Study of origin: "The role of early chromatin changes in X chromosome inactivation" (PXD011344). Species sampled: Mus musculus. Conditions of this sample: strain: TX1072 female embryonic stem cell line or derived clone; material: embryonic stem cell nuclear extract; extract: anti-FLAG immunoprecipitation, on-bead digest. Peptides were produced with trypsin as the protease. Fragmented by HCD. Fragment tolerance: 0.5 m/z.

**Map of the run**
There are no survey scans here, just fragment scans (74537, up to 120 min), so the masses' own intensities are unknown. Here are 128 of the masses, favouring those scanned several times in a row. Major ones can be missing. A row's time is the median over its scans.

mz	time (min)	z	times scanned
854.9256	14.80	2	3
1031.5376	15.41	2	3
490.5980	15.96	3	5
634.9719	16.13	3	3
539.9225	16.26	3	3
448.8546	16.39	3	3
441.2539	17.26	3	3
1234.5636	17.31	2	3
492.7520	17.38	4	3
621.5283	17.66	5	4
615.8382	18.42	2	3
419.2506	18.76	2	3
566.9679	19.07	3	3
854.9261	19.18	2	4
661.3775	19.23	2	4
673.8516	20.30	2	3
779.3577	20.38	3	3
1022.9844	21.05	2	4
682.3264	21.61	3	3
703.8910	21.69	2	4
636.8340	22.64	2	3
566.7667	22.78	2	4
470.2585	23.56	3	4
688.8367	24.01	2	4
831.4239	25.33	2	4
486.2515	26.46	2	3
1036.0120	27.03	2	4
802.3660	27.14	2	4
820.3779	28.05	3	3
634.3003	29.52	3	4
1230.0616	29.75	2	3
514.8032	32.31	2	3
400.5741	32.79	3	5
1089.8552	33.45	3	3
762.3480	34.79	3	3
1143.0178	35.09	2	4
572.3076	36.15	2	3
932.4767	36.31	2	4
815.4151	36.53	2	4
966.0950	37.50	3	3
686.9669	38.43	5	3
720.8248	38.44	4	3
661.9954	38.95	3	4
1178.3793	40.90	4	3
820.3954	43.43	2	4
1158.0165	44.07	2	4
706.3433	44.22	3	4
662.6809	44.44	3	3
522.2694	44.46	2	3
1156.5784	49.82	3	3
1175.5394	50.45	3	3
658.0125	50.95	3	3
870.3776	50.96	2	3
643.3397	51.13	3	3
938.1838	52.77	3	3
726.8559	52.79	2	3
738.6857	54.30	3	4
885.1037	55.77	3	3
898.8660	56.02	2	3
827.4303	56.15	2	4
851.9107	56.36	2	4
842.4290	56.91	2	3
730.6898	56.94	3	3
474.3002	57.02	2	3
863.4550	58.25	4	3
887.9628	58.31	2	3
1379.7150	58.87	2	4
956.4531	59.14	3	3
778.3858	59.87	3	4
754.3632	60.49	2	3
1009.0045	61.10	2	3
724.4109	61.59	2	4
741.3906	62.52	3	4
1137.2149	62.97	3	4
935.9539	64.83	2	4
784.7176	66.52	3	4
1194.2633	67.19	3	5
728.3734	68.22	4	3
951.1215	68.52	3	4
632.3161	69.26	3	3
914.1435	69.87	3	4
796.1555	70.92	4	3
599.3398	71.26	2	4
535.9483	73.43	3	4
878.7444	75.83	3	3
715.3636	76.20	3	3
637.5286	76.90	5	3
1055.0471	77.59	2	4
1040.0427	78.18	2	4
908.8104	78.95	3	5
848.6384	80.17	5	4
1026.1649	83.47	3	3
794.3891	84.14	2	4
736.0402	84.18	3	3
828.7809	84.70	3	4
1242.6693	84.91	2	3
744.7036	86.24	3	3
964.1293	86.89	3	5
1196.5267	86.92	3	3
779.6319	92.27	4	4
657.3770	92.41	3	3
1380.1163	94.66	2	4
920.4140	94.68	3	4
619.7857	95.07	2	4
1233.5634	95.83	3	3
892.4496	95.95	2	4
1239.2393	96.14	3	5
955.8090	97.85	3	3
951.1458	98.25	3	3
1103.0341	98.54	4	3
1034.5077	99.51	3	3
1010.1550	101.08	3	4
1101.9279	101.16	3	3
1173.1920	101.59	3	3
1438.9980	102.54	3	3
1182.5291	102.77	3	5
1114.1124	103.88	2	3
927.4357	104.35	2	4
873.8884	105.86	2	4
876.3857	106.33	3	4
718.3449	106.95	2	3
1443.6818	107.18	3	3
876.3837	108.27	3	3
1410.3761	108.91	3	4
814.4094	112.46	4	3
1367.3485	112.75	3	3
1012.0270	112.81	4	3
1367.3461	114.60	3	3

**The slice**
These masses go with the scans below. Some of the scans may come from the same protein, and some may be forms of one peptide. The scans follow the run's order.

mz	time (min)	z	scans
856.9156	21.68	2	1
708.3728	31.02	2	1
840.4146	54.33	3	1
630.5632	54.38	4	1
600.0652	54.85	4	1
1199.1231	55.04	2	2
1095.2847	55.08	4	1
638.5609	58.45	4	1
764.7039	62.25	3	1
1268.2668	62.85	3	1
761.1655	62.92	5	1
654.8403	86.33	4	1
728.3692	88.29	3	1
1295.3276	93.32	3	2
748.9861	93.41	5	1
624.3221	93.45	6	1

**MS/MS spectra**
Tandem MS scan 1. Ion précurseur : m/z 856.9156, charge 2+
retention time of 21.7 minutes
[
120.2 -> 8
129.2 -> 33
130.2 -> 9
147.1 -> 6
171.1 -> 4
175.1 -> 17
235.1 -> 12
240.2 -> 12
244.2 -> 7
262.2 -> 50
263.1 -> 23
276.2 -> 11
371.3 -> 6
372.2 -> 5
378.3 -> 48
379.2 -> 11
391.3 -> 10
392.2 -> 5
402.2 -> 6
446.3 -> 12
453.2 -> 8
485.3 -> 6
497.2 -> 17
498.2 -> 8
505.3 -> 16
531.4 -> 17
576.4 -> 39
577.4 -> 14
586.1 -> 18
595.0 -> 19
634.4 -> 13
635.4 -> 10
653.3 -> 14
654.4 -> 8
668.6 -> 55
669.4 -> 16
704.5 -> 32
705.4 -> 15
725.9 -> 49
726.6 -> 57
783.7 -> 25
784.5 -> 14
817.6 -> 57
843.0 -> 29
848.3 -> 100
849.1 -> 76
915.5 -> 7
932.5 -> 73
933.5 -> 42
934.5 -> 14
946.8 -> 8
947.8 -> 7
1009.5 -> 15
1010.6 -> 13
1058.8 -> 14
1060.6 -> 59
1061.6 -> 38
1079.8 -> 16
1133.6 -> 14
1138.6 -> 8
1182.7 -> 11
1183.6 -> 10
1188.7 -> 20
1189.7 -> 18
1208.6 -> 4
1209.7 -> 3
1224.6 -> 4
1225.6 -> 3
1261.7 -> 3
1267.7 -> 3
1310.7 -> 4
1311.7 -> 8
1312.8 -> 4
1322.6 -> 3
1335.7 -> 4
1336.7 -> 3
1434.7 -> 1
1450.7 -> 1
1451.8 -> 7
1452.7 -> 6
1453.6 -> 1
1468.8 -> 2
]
Assigned peaks: 175.1 y1, 235.1 a2, 244.2 y2-H2O, 262.2 y2, 263.1 b2, 378.3 b3, 379.2 b3 isotope, 391.3 y3, 497.2 a4, 505.3 y4, 576.4 y5, 577.4 y5 isotope, 595.0 y10++, 653.3 b5, 668.6 y11++, 704.5 y6, 705.4 y6 isotope, 725.9 y12++, 783.7 y13++, 817.6 y7, 848.3 precursor-H2O++, 915.5 y8-NH3, 932.5 y8, 933.5 y8 isotope, 1009.5 b8, 1060.6 y9, 1061.6 y9 isotope, 1188.7 y10, 1189.7 y10 isotope, 1208.6 b10, 1209.7 b10 isotope, 1322.6 b11, 1335.7 y11, 1336.7 y11 isotope, 1434.7 b12-NH3, 1451.8 b12, 1452.7 b12 isotope
Rank 1: FDDFQKDLKANESR, almost certain

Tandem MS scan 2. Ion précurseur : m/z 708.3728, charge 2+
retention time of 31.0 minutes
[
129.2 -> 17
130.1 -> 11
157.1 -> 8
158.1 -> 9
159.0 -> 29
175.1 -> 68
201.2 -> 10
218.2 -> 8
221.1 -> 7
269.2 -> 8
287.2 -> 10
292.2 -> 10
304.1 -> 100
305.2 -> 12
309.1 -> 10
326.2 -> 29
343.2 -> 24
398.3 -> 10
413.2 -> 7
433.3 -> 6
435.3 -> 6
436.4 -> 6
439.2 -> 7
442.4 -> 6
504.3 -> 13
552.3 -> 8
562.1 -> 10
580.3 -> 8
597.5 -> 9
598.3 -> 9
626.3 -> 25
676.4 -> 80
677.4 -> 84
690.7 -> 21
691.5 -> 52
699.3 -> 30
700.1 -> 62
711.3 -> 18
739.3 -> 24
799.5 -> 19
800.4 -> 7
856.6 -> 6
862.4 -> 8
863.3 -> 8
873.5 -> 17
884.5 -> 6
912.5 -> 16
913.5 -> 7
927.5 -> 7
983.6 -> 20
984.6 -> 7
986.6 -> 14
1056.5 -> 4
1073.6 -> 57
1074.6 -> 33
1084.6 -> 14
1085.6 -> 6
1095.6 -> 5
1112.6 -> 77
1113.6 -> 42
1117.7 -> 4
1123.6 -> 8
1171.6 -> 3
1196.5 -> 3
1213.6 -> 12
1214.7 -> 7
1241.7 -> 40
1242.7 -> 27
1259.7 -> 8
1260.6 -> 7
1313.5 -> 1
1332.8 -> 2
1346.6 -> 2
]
Assigned peaks: 157.1 y1-H2O, 158.1 y1-NH3, 175.1 y1, 287.2 y2-NH3, 304.1 y2, 309.1 y5++, 326.2 b2-NH3, 343.2 b2, 413.2 b3-NH3, 433.3 y3, 504.3 y4, 699.3 precursor-H2O++, 799.5 b6, 800.4 b6 isotope, 856.6 y7-NH3, 873.5 y7, 884.5 a7, 912.5 b7, 913.5 b7 isotope, 983.6 b8, 984.6 b8 isotope, 986.6 y8, 1056.5 y9-NH3, 1073.6 y9, 1074.6 y9 isotope, 1095.6 b9-NH3, 1112.6 b9, 1113.6 b9 isotope, 1213.6 a10, 1241.7 b10, 1242.7 b10 isotope
Rank 1: WRSLQQLAEER, almost certain

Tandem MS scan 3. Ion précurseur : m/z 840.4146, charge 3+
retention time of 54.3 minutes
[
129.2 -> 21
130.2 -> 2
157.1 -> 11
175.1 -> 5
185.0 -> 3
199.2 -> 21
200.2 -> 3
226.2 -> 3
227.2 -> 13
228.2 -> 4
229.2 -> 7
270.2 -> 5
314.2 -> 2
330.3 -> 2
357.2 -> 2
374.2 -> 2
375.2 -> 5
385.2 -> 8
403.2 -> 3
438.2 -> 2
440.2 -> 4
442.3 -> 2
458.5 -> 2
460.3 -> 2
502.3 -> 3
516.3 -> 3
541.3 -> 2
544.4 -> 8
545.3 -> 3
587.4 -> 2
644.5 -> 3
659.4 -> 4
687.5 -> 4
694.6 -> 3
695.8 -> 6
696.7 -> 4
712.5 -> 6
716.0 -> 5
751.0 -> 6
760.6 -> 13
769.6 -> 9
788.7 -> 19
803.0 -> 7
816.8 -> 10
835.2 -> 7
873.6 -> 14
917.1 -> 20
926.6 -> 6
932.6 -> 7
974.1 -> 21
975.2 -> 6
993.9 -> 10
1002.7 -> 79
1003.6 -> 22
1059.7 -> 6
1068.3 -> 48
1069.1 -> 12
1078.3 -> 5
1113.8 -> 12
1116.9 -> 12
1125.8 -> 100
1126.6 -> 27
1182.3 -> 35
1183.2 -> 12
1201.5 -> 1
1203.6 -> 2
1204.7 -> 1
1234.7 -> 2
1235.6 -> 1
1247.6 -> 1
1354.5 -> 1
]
Assigned peaks: 129.2 a2, 157.1 b2, 175.1 y1, 229.2 y2-NH3, 270.2 b3, 385.2 b4, 438.2 y8++, 502.3 y10++, 516.3 b5, 544.4 y5, 659.4 y6, 695.8 y14++, 760.6 y15++, 788.7 y23+++, 816.8 y16++, 873.6 y17++, 917.1 y18++, 932.6 y9, 974.1 y19++, 993.9 y20-H2O++ or y20-NH3++, 1002.7 y20++, 1003.6 y10, 1068.3 y21++, 1116.9 y22-H2O++, 1125.8 y22++, 1182.3 y23++, 1234.7 y13, 1235.6 y13 isotope
Rank 1: GVIDMGNSLIERGACAGSEDAVKAR, almost certain

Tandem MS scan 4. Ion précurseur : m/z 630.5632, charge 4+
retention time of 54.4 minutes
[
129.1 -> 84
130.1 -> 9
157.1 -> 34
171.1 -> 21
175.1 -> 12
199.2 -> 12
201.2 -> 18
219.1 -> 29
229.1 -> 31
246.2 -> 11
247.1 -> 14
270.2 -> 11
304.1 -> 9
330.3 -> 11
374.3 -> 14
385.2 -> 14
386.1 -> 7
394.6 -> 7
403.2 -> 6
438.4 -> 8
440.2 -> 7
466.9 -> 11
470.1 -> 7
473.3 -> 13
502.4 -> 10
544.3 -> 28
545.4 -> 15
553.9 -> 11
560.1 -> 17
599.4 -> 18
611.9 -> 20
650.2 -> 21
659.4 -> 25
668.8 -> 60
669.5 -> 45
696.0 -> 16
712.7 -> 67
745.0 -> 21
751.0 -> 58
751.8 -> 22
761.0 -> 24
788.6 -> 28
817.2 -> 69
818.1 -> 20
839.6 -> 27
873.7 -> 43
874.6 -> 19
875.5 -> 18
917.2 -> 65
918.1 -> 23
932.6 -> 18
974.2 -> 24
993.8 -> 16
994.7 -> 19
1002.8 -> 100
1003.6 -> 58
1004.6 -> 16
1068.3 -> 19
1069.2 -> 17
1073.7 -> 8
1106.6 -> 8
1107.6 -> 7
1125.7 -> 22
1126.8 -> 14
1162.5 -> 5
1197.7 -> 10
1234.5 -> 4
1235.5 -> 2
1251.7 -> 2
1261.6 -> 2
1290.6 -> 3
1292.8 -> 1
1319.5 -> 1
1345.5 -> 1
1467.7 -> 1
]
The same neutral mass as scan 3, at another charge and at about the same time. Shared peaks include that scan's y14++, y16++, y17++, y18++, y19++, y20++, y21++ and y22++.
Assigned peaks: 129.1 a2, 157.1 b2, 175.1 y1, 229.1 y2-NH3, 246.2 y2, 270.2 b3, 330.3 y6++, 374.3 y3, 385.2 b4, 394.6 y7++, 438.4 y8++, 466.9 y9++, 473.3 y4, 502.4 y10++, 544.3 y5, 553.9 y11++, 611.9 y18+++, 659.4 y6, 668.8 y20+++, 696.0 y14++, 712.7 y21+++, 751.0 y22+++, 788.6 y7, 817.2 y16++, 873.7 y17++, 875.5 y8, 917.2 y18++, 932.6 y9, 974.2 y19++, 1002.8 y20++, 1068.3 y21++, 1073.7 b22++, 1106.6 y11, 1107.6 y11 isotope, 1125.7 y22++, 1234.5 y13, 1235.5 y13 isotope
Rank 1: GVIDMGNSLIERGACAGSEDAVKAR, almost certain

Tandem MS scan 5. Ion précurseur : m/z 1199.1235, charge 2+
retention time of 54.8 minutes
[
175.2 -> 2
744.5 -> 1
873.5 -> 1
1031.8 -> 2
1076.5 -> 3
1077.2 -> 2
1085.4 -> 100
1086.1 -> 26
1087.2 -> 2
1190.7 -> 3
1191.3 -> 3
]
Assigned peaks: 175.2 y1, 744.5 y7, 873.5 y8, 1085.4 y20++
Rank 1: LDPAQSASRENLLEEQGSIALR, about even

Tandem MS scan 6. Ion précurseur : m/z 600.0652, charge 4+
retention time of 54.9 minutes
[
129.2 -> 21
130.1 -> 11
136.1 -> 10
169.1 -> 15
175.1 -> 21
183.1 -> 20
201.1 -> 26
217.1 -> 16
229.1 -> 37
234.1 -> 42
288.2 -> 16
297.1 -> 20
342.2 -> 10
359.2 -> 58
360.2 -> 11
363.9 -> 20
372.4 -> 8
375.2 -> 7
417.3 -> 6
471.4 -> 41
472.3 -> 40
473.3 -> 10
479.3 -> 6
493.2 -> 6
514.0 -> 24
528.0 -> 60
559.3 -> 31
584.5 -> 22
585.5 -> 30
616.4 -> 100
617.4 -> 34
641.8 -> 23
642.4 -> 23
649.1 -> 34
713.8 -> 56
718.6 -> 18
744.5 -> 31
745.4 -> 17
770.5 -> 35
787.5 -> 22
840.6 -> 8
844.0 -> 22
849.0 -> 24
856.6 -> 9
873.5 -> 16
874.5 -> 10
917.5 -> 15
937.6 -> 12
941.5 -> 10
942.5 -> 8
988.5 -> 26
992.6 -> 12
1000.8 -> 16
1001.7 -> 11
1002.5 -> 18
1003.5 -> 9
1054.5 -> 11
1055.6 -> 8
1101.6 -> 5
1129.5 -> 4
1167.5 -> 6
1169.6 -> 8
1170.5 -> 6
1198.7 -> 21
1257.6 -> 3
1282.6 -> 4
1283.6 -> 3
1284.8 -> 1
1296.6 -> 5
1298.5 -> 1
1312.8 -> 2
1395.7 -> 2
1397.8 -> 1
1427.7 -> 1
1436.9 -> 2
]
Assigned peaks: 175.1 y1, 201.1 a2, 229.1 b2, 288.2 y2, 342.2 y3-NH3 or b7++, 359.2 y3, 360.2 y3 isotope, 472.3 y4, 473.3 y4 isotope, 559.3 y5, 585.5 b11++, 616.4 y6, 617.4 y6 isotope, 641.8 b12++, 744.5 y7, 745.4 y7 isotope, 770.5 b8, 849.0 y15-H2O++, 873.5 y8, 874.5 y8 isotope, 1002.5 y9, 1003.5 y9 isotope, 1169.6 b11, 1170.5 b11 isotope, 1282.6 b12, 1283.6 b12 isotope, 1395.7 b13
Rank 1: LDPAQSASRENLLEEQGSIALR, almost certain

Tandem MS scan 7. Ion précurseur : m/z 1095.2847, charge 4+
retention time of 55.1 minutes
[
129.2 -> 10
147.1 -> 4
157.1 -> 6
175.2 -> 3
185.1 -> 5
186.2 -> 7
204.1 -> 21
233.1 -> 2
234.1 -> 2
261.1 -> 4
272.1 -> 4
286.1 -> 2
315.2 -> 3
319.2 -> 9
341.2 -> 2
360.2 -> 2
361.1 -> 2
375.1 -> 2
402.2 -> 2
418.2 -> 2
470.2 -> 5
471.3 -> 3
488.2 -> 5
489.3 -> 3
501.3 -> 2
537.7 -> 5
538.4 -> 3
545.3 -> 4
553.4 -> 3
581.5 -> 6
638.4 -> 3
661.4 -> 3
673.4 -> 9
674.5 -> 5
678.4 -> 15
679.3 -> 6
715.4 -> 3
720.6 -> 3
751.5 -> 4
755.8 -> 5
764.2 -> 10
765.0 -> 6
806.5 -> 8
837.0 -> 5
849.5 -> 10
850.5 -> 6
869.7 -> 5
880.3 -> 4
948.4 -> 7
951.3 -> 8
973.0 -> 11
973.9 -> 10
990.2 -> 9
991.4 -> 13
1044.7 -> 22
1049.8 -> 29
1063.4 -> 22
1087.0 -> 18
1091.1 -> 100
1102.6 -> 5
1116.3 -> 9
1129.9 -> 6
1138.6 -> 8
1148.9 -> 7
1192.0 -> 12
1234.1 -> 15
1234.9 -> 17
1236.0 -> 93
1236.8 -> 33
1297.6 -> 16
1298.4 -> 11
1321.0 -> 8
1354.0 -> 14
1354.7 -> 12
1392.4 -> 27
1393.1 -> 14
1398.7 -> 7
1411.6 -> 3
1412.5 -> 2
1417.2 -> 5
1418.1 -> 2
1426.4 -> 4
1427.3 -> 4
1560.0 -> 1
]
Assigned peaks: 129.2 y1-H2O, 147.1 y1, 157.1 a2, 185.1 b2, 186.2 y2-H2O, 204.1 y2, 272.1 b3, 319.2 y3, 341.2 b4-H2O, 418.2 y4, 470.2 b5-H2O, 488.2 b5, 545.3 b6, 661.4 y6-NH3, 673.4 b7, 674.5 b7 isotope, 678.4 y6, 679.3 y6 isotope, 764.2 y13++, 806.5 y7, 1063.4 y18++, 1234.1 b32+++, 1236.0 y31+++, 1297.6 y33+++, 1354.0 b35+++, 1392.4 b36+++ or y36-H2O+++, 1426.4 b25++
Rank 1: ALSSEGKPYVTKEELYQNLTREQADYCVSHMKPYVDGK with an M+1 precursor, highly likely

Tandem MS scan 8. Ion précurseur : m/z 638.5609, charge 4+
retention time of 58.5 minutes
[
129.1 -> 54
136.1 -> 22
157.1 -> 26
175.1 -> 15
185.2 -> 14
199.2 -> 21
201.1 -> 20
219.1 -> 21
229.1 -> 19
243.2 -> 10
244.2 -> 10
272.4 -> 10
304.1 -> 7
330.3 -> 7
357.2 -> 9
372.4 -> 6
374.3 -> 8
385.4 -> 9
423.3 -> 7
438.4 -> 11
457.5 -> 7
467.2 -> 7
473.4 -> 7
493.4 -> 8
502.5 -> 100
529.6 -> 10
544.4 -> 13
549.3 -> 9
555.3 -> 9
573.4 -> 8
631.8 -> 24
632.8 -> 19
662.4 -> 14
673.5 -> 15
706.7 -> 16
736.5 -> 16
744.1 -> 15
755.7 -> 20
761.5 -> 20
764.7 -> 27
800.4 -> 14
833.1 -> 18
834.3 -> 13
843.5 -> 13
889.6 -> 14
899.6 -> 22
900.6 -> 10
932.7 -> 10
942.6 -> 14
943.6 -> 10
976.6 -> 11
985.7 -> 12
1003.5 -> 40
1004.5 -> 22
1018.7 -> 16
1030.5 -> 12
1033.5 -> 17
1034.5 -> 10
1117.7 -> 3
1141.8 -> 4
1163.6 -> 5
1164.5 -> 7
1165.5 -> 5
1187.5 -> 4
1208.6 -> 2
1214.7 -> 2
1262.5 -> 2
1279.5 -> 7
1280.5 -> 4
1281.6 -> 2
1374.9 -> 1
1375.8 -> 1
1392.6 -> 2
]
Against scan 4, the neutral mass is about 31.99 Da heavier. The peaks in common include scan 4's b4, y1, y3, y4, y5, y6++, y8++ and y10++. Shifted by that mass, divided by the ion's charge: that scan's y16++ to 833.1, y17++ to 889.6, y20++ to 1018.7, y22++ to 1141.8, y22+++ to 761.5.
Assigned peaks: 129.1 a2, 157.1 b2, 175.1 y1, 229.1 y2-NH3, 330.3 y6++, 357.2 y3-NH3 or a4, 374.3 y3, 385.4 b4, 438.4 y8++, 473.4 y4, 502.5 y10++, 544.4 y5, 555.3 b6-H2O, 573.4 b6, 761.5 y22+++, 833.1 y16++, 889.6 y17++, 932.7 y9 or y18++, 1003.5 y10, 1018.7 y20++, 1141.8 y22++
Rank 1: GVIDMGNSLIERGAC[Dioxidation]AGSEDAVKAR, more likely than not

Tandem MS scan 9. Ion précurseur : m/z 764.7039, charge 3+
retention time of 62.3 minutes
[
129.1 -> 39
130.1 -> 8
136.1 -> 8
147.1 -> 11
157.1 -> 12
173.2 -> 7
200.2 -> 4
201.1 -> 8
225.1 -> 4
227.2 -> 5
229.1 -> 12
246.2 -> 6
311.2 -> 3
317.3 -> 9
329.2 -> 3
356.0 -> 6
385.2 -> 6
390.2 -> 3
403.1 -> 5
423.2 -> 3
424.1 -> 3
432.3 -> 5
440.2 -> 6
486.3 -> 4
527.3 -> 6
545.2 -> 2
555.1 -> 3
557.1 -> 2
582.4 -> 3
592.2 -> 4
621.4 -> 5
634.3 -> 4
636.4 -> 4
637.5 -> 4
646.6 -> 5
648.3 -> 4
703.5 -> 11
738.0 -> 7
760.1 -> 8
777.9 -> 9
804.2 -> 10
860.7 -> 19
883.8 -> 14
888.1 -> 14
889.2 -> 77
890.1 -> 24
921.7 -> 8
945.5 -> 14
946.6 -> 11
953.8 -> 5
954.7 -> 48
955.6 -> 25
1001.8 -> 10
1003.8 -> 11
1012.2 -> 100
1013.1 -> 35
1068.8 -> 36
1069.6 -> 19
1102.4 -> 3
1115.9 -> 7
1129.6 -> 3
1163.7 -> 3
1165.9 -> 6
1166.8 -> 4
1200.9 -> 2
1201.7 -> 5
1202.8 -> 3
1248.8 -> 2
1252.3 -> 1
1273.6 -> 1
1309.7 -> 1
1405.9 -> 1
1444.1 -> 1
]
Against scan 3, this peptide measures about 227.13 Da lighter. Shared peaks include scan 3's b2 and b4. Shifted by that mass, divided by the ion's charge: that scan's y5 to 317.3 (y3 here), y6 to 432.3 (y4 here), y14++ to 582.4 (y12++ here), y16++ to 703.5 (y14++ here), y17++ to 760.1 (y15++ here).
Assigned peaks: 129.1 a2 or y1-H2O, 147.1 y1, 157.1 b2, 229.1 y2-NH3, 246.2 y2, 317.3 y3, 385.2 b4, 432.3 y4, 440.2 y9++, 545.2 a6, 582.4 y12++, 648.3 y6, 703.5 y14++, 760.1 y15++, 860.7 y17++, 889.2 y18++, 945.5 y19-H2O++, 954.7 y19++, 1012.2 y20++, 1068.8 y21++, 1129.6 b11, 1163.7 y12
Rank 1: GVIDMGNSLIERGACAGSEDAVK, almost certain

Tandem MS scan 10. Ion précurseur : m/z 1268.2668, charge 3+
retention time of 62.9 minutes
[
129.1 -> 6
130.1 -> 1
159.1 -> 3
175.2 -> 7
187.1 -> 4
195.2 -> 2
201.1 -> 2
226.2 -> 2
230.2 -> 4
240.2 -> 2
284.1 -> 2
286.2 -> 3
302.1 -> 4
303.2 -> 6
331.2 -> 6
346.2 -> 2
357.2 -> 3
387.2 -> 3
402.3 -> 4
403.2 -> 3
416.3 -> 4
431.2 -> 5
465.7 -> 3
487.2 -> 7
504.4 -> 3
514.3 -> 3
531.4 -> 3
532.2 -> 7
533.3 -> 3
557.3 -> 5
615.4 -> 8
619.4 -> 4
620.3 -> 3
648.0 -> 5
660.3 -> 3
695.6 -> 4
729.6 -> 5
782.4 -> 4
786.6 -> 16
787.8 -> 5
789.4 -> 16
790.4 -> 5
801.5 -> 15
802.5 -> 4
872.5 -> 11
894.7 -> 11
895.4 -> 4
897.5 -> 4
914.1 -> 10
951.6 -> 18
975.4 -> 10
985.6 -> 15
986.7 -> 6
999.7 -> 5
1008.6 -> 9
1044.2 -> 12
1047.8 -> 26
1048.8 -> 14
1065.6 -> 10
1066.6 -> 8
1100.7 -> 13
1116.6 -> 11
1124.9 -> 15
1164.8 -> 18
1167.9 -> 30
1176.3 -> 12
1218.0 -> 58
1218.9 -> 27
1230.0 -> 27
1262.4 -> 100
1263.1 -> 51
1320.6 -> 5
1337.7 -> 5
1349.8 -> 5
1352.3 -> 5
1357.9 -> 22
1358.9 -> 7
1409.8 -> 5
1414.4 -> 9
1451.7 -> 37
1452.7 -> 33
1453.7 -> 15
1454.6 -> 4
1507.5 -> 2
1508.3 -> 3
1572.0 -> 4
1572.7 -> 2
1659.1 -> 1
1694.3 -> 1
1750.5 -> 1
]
Assigned peaks: 175.2 y1, 187.1 b2, 284.1 b3-H2O, 286.2 y2-NH3, 302.1 b3, 303.2 y2, 416.3 y3, 431.2 b4, 487.2 y4, 532.2 b5, 615.4 y5, 619.4 y11++, 648.0 y12++, 660.3 b6, 729.6 y13++, 786.6 y14++ or b13-H2O++, 789.4 b7, 790.4 b7 isotope, 801.5 y7, 802.5 y7 isotope, 872.5 y8, 894.7 y16++, 951.6 y17++ or b16++, 975.4 b8, 985.6 y9, 986.7 y9 isotope, 1100.7 y10, 1116.6 b19++, 1124.9 y29+++, 1164.8 b20-H2O++ or y21++, 1167.9 b31+++ or y30+++, 1230.0 y32+++, 1262.4 precursor-H2O+++, 1352.3 b23++, 1409.8 b24++, 1572.0 y14, 1572.7 b13-NH3
Rank 1: DADETKEWIEEKN[Deamidated]QALNTDNYGHDLASVQALQR, less likely or DADETKEWIEEKNQALN[Deamidated]TDNYGHDLASVQALQR, less likely or DADETKEWIEEKNQALNTDN[Deamidated]YGHDLASVQALQR, less likely or DADETKEWIEEKNQ[Deamidated]ALNTDNYGHDLASVQALQR, less likely
These differ only in where the modification sits.

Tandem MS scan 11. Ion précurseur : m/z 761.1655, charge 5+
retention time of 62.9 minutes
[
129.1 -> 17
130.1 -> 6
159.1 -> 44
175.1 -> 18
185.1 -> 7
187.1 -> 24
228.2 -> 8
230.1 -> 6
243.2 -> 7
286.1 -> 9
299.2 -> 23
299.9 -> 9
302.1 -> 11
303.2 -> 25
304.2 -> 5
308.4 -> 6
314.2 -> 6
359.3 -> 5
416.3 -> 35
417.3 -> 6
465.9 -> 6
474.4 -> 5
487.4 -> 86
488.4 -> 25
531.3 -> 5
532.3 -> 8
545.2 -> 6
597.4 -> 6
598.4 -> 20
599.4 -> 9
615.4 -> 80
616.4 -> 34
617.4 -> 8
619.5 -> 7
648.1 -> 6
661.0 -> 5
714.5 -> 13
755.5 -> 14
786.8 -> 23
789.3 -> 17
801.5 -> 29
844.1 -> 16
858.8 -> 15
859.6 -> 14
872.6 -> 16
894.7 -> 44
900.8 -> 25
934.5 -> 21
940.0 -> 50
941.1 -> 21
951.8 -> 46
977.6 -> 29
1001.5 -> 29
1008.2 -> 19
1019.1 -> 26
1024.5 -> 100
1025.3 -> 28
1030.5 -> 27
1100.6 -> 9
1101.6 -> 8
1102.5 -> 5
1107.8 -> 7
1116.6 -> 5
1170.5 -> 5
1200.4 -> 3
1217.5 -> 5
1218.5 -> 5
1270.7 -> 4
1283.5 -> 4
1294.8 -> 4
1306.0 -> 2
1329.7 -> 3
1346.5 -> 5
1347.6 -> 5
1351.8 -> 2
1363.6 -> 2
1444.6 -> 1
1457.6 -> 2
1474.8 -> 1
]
Assigned peaks: 159.1 imm(W), 175.1 y1, 187.1 b2, 302.1 b3, 303.2 y2, 308.4 y5++, 416.3 y3, 417.3 y3 isotope, 487.4 y4, 532.3 b5, 597.4 y5-H2O, 598.4 y5-NH3, 599.4 y5-NH3 isotope, 615.4 y5, 616.4 y5 isotope, 619.5 y11++, 648.1 y12++, 714.5 y6, 789.3 b7, 801.5 y7, 844.1 y15++, 858.8 b14++, 872.6 y8, 894.7 y16++ or b15++, 940.0 b24+++, 951.8 y17++, 977.6 b25+++, 1001.5 b26+++, 1008.2 y18++ or b17++, 1030.5 b27+++, 1100.6 y10, 1217.5 b10, 1218.5 b10 isotope, 1294.8 y12, 1346.5 b11, 1347.6 b11 isotope, 1351.8 b23++, 1474.8 b12
Rank 1: DADETKEWIEEKNQALNTDNYGHDLASVQALQR, almost certain

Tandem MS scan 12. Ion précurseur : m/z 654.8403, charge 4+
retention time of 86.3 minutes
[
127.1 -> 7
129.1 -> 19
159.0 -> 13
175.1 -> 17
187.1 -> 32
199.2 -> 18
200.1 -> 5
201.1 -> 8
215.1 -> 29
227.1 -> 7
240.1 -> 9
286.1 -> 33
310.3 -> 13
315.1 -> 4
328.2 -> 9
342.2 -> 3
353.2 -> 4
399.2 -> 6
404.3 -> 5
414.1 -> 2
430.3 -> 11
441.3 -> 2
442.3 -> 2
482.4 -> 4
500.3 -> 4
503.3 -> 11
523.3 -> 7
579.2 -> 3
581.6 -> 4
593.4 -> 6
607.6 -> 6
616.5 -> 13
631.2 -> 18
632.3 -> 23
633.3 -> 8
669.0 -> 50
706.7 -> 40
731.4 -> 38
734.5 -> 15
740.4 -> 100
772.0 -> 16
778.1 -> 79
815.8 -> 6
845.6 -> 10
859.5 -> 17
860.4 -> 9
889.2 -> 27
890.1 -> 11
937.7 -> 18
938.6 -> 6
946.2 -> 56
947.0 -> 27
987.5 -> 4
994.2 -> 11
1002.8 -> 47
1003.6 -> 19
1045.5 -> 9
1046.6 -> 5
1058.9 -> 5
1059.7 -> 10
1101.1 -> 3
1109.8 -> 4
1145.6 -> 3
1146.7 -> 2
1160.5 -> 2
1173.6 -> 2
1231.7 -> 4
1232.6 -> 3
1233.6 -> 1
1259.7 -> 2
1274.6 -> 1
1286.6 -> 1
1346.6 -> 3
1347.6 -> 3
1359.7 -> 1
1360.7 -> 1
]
Assigned peaks: 159.0 imm(W), 175.1 y1, 286.1 b3, 399.2 b4, 404.3 y3, 430.3 y7++, 482.4 b5-H2O, 500.3 b5, 503.3 y4, 523.3 y8++, 616.5 y9++, 631.2 y15+++, 632.3 y5, 633.3 y5 isotope, 669.0 y16+++, 706.7 y17+++, 731.4 y6, 740.4 y18+++, 778.1 y19+++ or b14-NH3++, 845.6 y13++, 859.5 y7, 860.4 y7 isotope, 889.2 y14++, 946.2 y15++, 1002.8 y16++, 1045.5 y8, 1046.6 y8 isotope, 1109.8 y18++, 1231.7 y9, 1232.6 y9 isotope, 1346.6 y10
Rank 1: GDILTLLNSTNKDWWKVEVNDR, almost certain

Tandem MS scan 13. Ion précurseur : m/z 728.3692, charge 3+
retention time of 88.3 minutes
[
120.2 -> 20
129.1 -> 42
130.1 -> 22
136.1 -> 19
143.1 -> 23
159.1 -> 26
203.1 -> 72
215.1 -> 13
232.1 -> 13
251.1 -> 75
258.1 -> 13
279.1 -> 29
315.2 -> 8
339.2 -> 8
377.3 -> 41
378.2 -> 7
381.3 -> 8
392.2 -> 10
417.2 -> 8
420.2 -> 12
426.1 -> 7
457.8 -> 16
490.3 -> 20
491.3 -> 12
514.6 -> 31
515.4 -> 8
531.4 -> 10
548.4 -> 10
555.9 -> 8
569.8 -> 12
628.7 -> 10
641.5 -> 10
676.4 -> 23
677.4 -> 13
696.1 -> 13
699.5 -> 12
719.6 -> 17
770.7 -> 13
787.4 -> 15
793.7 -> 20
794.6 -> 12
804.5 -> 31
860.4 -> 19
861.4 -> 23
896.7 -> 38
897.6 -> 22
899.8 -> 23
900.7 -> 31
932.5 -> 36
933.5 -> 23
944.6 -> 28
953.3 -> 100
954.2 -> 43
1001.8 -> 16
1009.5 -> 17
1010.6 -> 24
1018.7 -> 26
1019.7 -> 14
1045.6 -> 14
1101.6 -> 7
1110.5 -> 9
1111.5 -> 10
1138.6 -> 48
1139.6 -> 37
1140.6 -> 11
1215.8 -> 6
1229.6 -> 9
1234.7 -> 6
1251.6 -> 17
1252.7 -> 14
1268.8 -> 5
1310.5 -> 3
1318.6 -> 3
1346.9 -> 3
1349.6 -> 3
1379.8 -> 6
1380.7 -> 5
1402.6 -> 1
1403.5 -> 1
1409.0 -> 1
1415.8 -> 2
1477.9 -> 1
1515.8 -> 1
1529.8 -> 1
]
Assigned peaks: 129.1 y1-H2O, 159.1 imm(W), 251.1 a2, 258.1 y2-H2O, 279.1 b2, 377.3 y3, 378.2 y3 isotope, 392.2 b3, 490.3 y4, 569.8 b9++, 676.4 y5, 787.4 y6-NH3, 804.5 y6, 896.7 y14++, 932.5 y7, 933.5 y7 isotope, 953.3 y15++, 1009.5 b8, 1018.7 y16++, 1045.6 y8, 1138.6 b9, 1139.6 b9 isotope, 1234.7 b10-NH3, 1251.6 b10, 1252.7 b10 isotope, 1379.8 b11, 1380.7 b11 isotope
Rank 1: FMLFREANELQQWITEK, almost certain

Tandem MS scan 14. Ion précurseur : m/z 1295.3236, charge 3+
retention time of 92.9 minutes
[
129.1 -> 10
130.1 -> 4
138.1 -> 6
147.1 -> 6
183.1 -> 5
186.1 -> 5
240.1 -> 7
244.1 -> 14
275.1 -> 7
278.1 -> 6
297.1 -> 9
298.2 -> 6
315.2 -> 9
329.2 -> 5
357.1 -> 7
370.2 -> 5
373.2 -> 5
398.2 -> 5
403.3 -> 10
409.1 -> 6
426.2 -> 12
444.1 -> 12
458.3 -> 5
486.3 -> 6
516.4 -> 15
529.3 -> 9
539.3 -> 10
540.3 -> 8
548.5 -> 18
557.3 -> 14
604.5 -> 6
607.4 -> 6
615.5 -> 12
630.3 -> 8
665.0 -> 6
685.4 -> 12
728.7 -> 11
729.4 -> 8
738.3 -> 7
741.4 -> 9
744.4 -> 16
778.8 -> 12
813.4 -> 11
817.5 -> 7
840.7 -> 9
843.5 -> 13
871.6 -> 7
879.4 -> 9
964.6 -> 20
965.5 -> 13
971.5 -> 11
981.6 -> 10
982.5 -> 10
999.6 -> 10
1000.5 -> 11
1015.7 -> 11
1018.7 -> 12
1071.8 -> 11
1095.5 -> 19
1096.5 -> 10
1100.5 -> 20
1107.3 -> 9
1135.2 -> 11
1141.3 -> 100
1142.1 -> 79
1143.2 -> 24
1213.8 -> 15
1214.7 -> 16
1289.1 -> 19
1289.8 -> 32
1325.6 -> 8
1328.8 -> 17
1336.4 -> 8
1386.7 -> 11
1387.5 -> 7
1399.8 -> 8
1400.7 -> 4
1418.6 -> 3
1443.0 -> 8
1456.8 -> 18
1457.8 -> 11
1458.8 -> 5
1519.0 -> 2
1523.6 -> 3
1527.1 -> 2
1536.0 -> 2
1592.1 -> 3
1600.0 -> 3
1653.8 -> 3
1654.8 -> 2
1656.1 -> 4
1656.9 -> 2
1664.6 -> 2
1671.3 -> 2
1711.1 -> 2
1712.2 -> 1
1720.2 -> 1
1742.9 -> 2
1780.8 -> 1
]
Assigned peaks: 129.1 y1-H2O, 138.1 y2++, 147.1 y1, 183.1 b2-H2O, 275.1 y2, 297.1 b3-H2O, 315.2 b3, 403.3 y3, 426.2 b4-H2O, 444.1 b4, 486.3 y8++, 516.4 y4, 529.3 a5, 539.3 b5-H2O, 557.3 b5, 615.5 y5, 665.0 y11++, 685.4 b6, 744.4 y6, 813.4 b7, 843.5 y7, 871.6 b15++, 971.5 y8 or a8, 981.6 b8-H2O, 982.5 b8-NH3, 999.6 b8, 1015.7 y18++, 1095.5 b9-NH3, 1096.5 b9-NH3 isotope, 1100.5 b19++ or y9, 1213.8 y10, 1214.7 b21++, 1289.8 precursor-H2O+++, 1325.6 b11-NH3, 1328.8 y11, 1336.4 y24++ or b24++, 1386.7 y25++, 1399.8 y12, 1400.7 y12 isotope, 1456.8 y13, 1457.8 y13 isotope, 1653.8 b14-NH3, 1654.8 b14-NH3 isotope, 1664.6 y29++
Rank 1: EANELQQWITEKEAALTN[Deamidated]EEVGADLEQVEVLQKK, about even

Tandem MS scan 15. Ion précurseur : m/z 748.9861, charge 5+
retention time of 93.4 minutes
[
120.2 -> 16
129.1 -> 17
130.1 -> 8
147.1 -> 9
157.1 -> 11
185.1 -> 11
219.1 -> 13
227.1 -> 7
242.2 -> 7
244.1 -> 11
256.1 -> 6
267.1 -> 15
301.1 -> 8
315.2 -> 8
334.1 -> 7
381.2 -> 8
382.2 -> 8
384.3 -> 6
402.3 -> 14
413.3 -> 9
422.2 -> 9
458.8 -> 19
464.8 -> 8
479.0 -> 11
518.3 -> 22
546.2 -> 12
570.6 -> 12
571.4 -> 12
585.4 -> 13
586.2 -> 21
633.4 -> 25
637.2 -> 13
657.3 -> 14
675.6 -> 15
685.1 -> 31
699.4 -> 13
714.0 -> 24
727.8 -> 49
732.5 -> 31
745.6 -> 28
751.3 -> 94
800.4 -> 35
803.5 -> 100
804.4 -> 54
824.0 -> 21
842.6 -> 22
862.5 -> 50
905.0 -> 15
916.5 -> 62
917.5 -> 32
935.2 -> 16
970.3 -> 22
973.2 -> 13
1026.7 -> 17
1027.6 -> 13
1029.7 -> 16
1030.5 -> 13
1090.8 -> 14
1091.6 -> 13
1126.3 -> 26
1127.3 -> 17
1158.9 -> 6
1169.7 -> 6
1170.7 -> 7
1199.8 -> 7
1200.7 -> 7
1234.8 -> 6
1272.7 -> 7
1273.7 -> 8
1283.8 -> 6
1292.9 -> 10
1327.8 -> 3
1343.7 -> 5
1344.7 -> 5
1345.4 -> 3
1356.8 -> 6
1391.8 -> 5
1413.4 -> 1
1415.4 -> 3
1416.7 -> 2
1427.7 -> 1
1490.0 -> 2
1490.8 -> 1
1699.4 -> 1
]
Assigned peaks: 120.2 imm(F), 129.1 y1-H2O, 147.1 y1, 267.1 b2, 381.2 y3, 382.2 b3, 402.3 y7++, 422.2 b7++, 458.8 y8++, 479.0 b8++, 518.3 y4, 585.4 b10++, 633.4 y5, 637.2 y11++, 685.1 b18+++, 714.0 b12++, 727.8 b19+++, 732.5 y6, 751.3 b20+++, 800.4 b21+++, 803.5 y7, 804.4 y7 isotope, 824.0 b22+++, 842.6 b14++, 862.5 b23+++, 905.0 b24+++, 916.5 y8, 917.5 y8 isotope, 970.3 b17++, 973.2 y18++, 1026.7 b18++, 1029.7 y9, 1030.5 y9 isotope, 1090.8 b19++, 1126.3 b20++, 1169.7 b10, 1199.8 b21++, 1272.7 y11, 1283.8 b23-H2O++, 1292.9 b23++, 1343.7 y12, 1344.7 y12 isotope, 1356.8 b24++
Rank 1: HEDFDKAINVQEEKIAALQAFADQLIAVDHYAK, almost certain

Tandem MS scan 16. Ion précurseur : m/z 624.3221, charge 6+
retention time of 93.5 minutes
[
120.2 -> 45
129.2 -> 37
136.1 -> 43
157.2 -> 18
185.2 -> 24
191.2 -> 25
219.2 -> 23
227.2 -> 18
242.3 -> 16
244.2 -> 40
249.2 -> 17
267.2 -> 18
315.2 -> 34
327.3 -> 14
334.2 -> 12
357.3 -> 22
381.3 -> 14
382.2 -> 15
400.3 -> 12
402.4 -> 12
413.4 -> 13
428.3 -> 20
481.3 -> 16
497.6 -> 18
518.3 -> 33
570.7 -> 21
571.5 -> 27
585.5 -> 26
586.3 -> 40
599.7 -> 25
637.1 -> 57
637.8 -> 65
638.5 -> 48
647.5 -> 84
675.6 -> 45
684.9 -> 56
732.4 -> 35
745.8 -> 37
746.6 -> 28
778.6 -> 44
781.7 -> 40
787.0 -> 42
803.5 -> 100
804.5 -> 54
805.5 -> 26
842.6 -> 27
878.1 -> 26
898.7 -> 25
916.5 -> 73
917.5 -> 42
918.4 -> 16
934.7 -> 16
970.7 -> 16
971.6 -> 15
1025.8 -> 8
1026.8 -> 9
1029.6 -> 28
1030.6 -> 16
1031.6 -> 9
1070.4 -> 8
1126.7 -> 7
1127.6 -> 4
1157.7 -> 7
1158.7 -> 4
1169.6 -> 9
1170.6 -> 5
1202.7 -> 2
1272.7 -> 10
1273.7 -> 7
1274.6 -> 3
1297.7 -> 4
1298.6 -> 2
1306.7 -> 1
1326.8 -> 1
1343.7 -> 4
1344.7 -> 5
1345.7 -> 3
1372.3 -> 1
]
The same neutral mass as scan 15, at another charge and at about the same time. Shared peaks include that scan's y6, y7, y7++, y8, y9, y11, y11++ and y12.
Assigned peaks: 120.2 imm(F), 129.2 y1-H2O, 136.1 imm(Y), 191.2 y3++, 249.2 b2-H2O, 267.2 b2, 381.3 y3, 382.2 b3, 402.4 y7++, 518.3 y4, 585.5 b10++, 637.1 y11++, 684.9 b18+++, 732.4 y6, 778.6 b13++, 781.7 y14++, 803.5 y7, 804.5 y7 isotope, 842.6 b14++, 916.5 y8, 917.5 y8 isotope, 934.7 b16++, 1026.8 b18++, 1029.6 y9, 1030.6 y9 isotope, 1157.7 y10, 1158.7 y10 isotope, 1169.6 b10, 1170.6 b10 isotope, 1272.7 y11, 1273.7 y11 isotope, 1297.7 b11, 1298.6 b11 isotope, 1343.7 y12
Rank 1: HEDFDKAINVQEEKIAALQAFADQLIAVDHYAK, almost certain

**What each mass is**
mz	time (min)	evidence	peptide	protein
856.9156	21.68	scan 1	FDDFQKDLKANESR	Sptan1
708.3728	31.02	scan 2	WRSLQQLAEER	Sptan1
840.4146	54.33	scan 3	GVIDMGNSLIERGACAGSEDAVKAR	Sptan1
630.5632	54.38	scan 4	GVIDMGNSLIERGACAGSEDAVKAR	Sptan1
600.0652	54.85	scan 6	LDPAQSASRENLLEEQGSIALR	Sptan1
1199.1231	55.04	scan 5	LDPAQSASRENLLEEQGSIALR (uncertain)	Sptan1, if the peptide is right
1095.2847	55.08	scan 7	ALSSEGKPYVTKEELYQNLTREQADYCVSHMKPYVDGK with an M+1 precursor	Sptan1
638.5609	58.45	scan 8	GVIDMGNSLIERGAC[Dioxidation]AGSEDAVKAR (uncertain)	Sptan1, if the peptide is right
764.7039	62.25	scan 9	GVIDMGNSLIERGACAGSEDAVK	Sptan1
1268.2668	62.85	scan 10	DADETKEWIEEKN[Deamidated]QALNTDNYGHDLASVQALQR (site uncertain)	Sptan1
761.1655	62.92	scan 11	DADETKEWIEEKNQALNTDNYGHDLASVQALQR	Sptan1
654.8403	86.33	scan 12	GDILTLLNSTNKDWWKVEVNDR	Sptan1
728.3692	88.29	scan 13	FMLFREANELQQWITEK	Sptan1
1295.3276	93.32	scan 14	EANELQQWITEKEAALTN[Deamidated]EEVGADLEQVEVLQKK (uncertain)	Sptan1, if the peptide is right
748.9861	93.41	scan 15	HEDFDKAINVQEEKIAALQAFADQLIAVDHYAK	Sptan1
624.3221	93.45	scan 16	HEDFDKAINVQEEKIAALQAFADQLIAVDHYAK	Sptan1

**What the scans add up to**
- Scans 1, 2, 3, 4, 6, 7, 9, 10, 11, 12, 13, 15 and 16: 10 peptides of Spectrin alpha chain, non-erythrocytic 1 (Sptan1, P16546). These scans cover residues 991-1012, 1024-1045, 1094-1110, 1133-1146, 1215-1225, 1241-1273, 1487-1519, 1608-1632 and 2415-2452 of its 2472 residues. Scans 5, 8 and 14 may belong here too.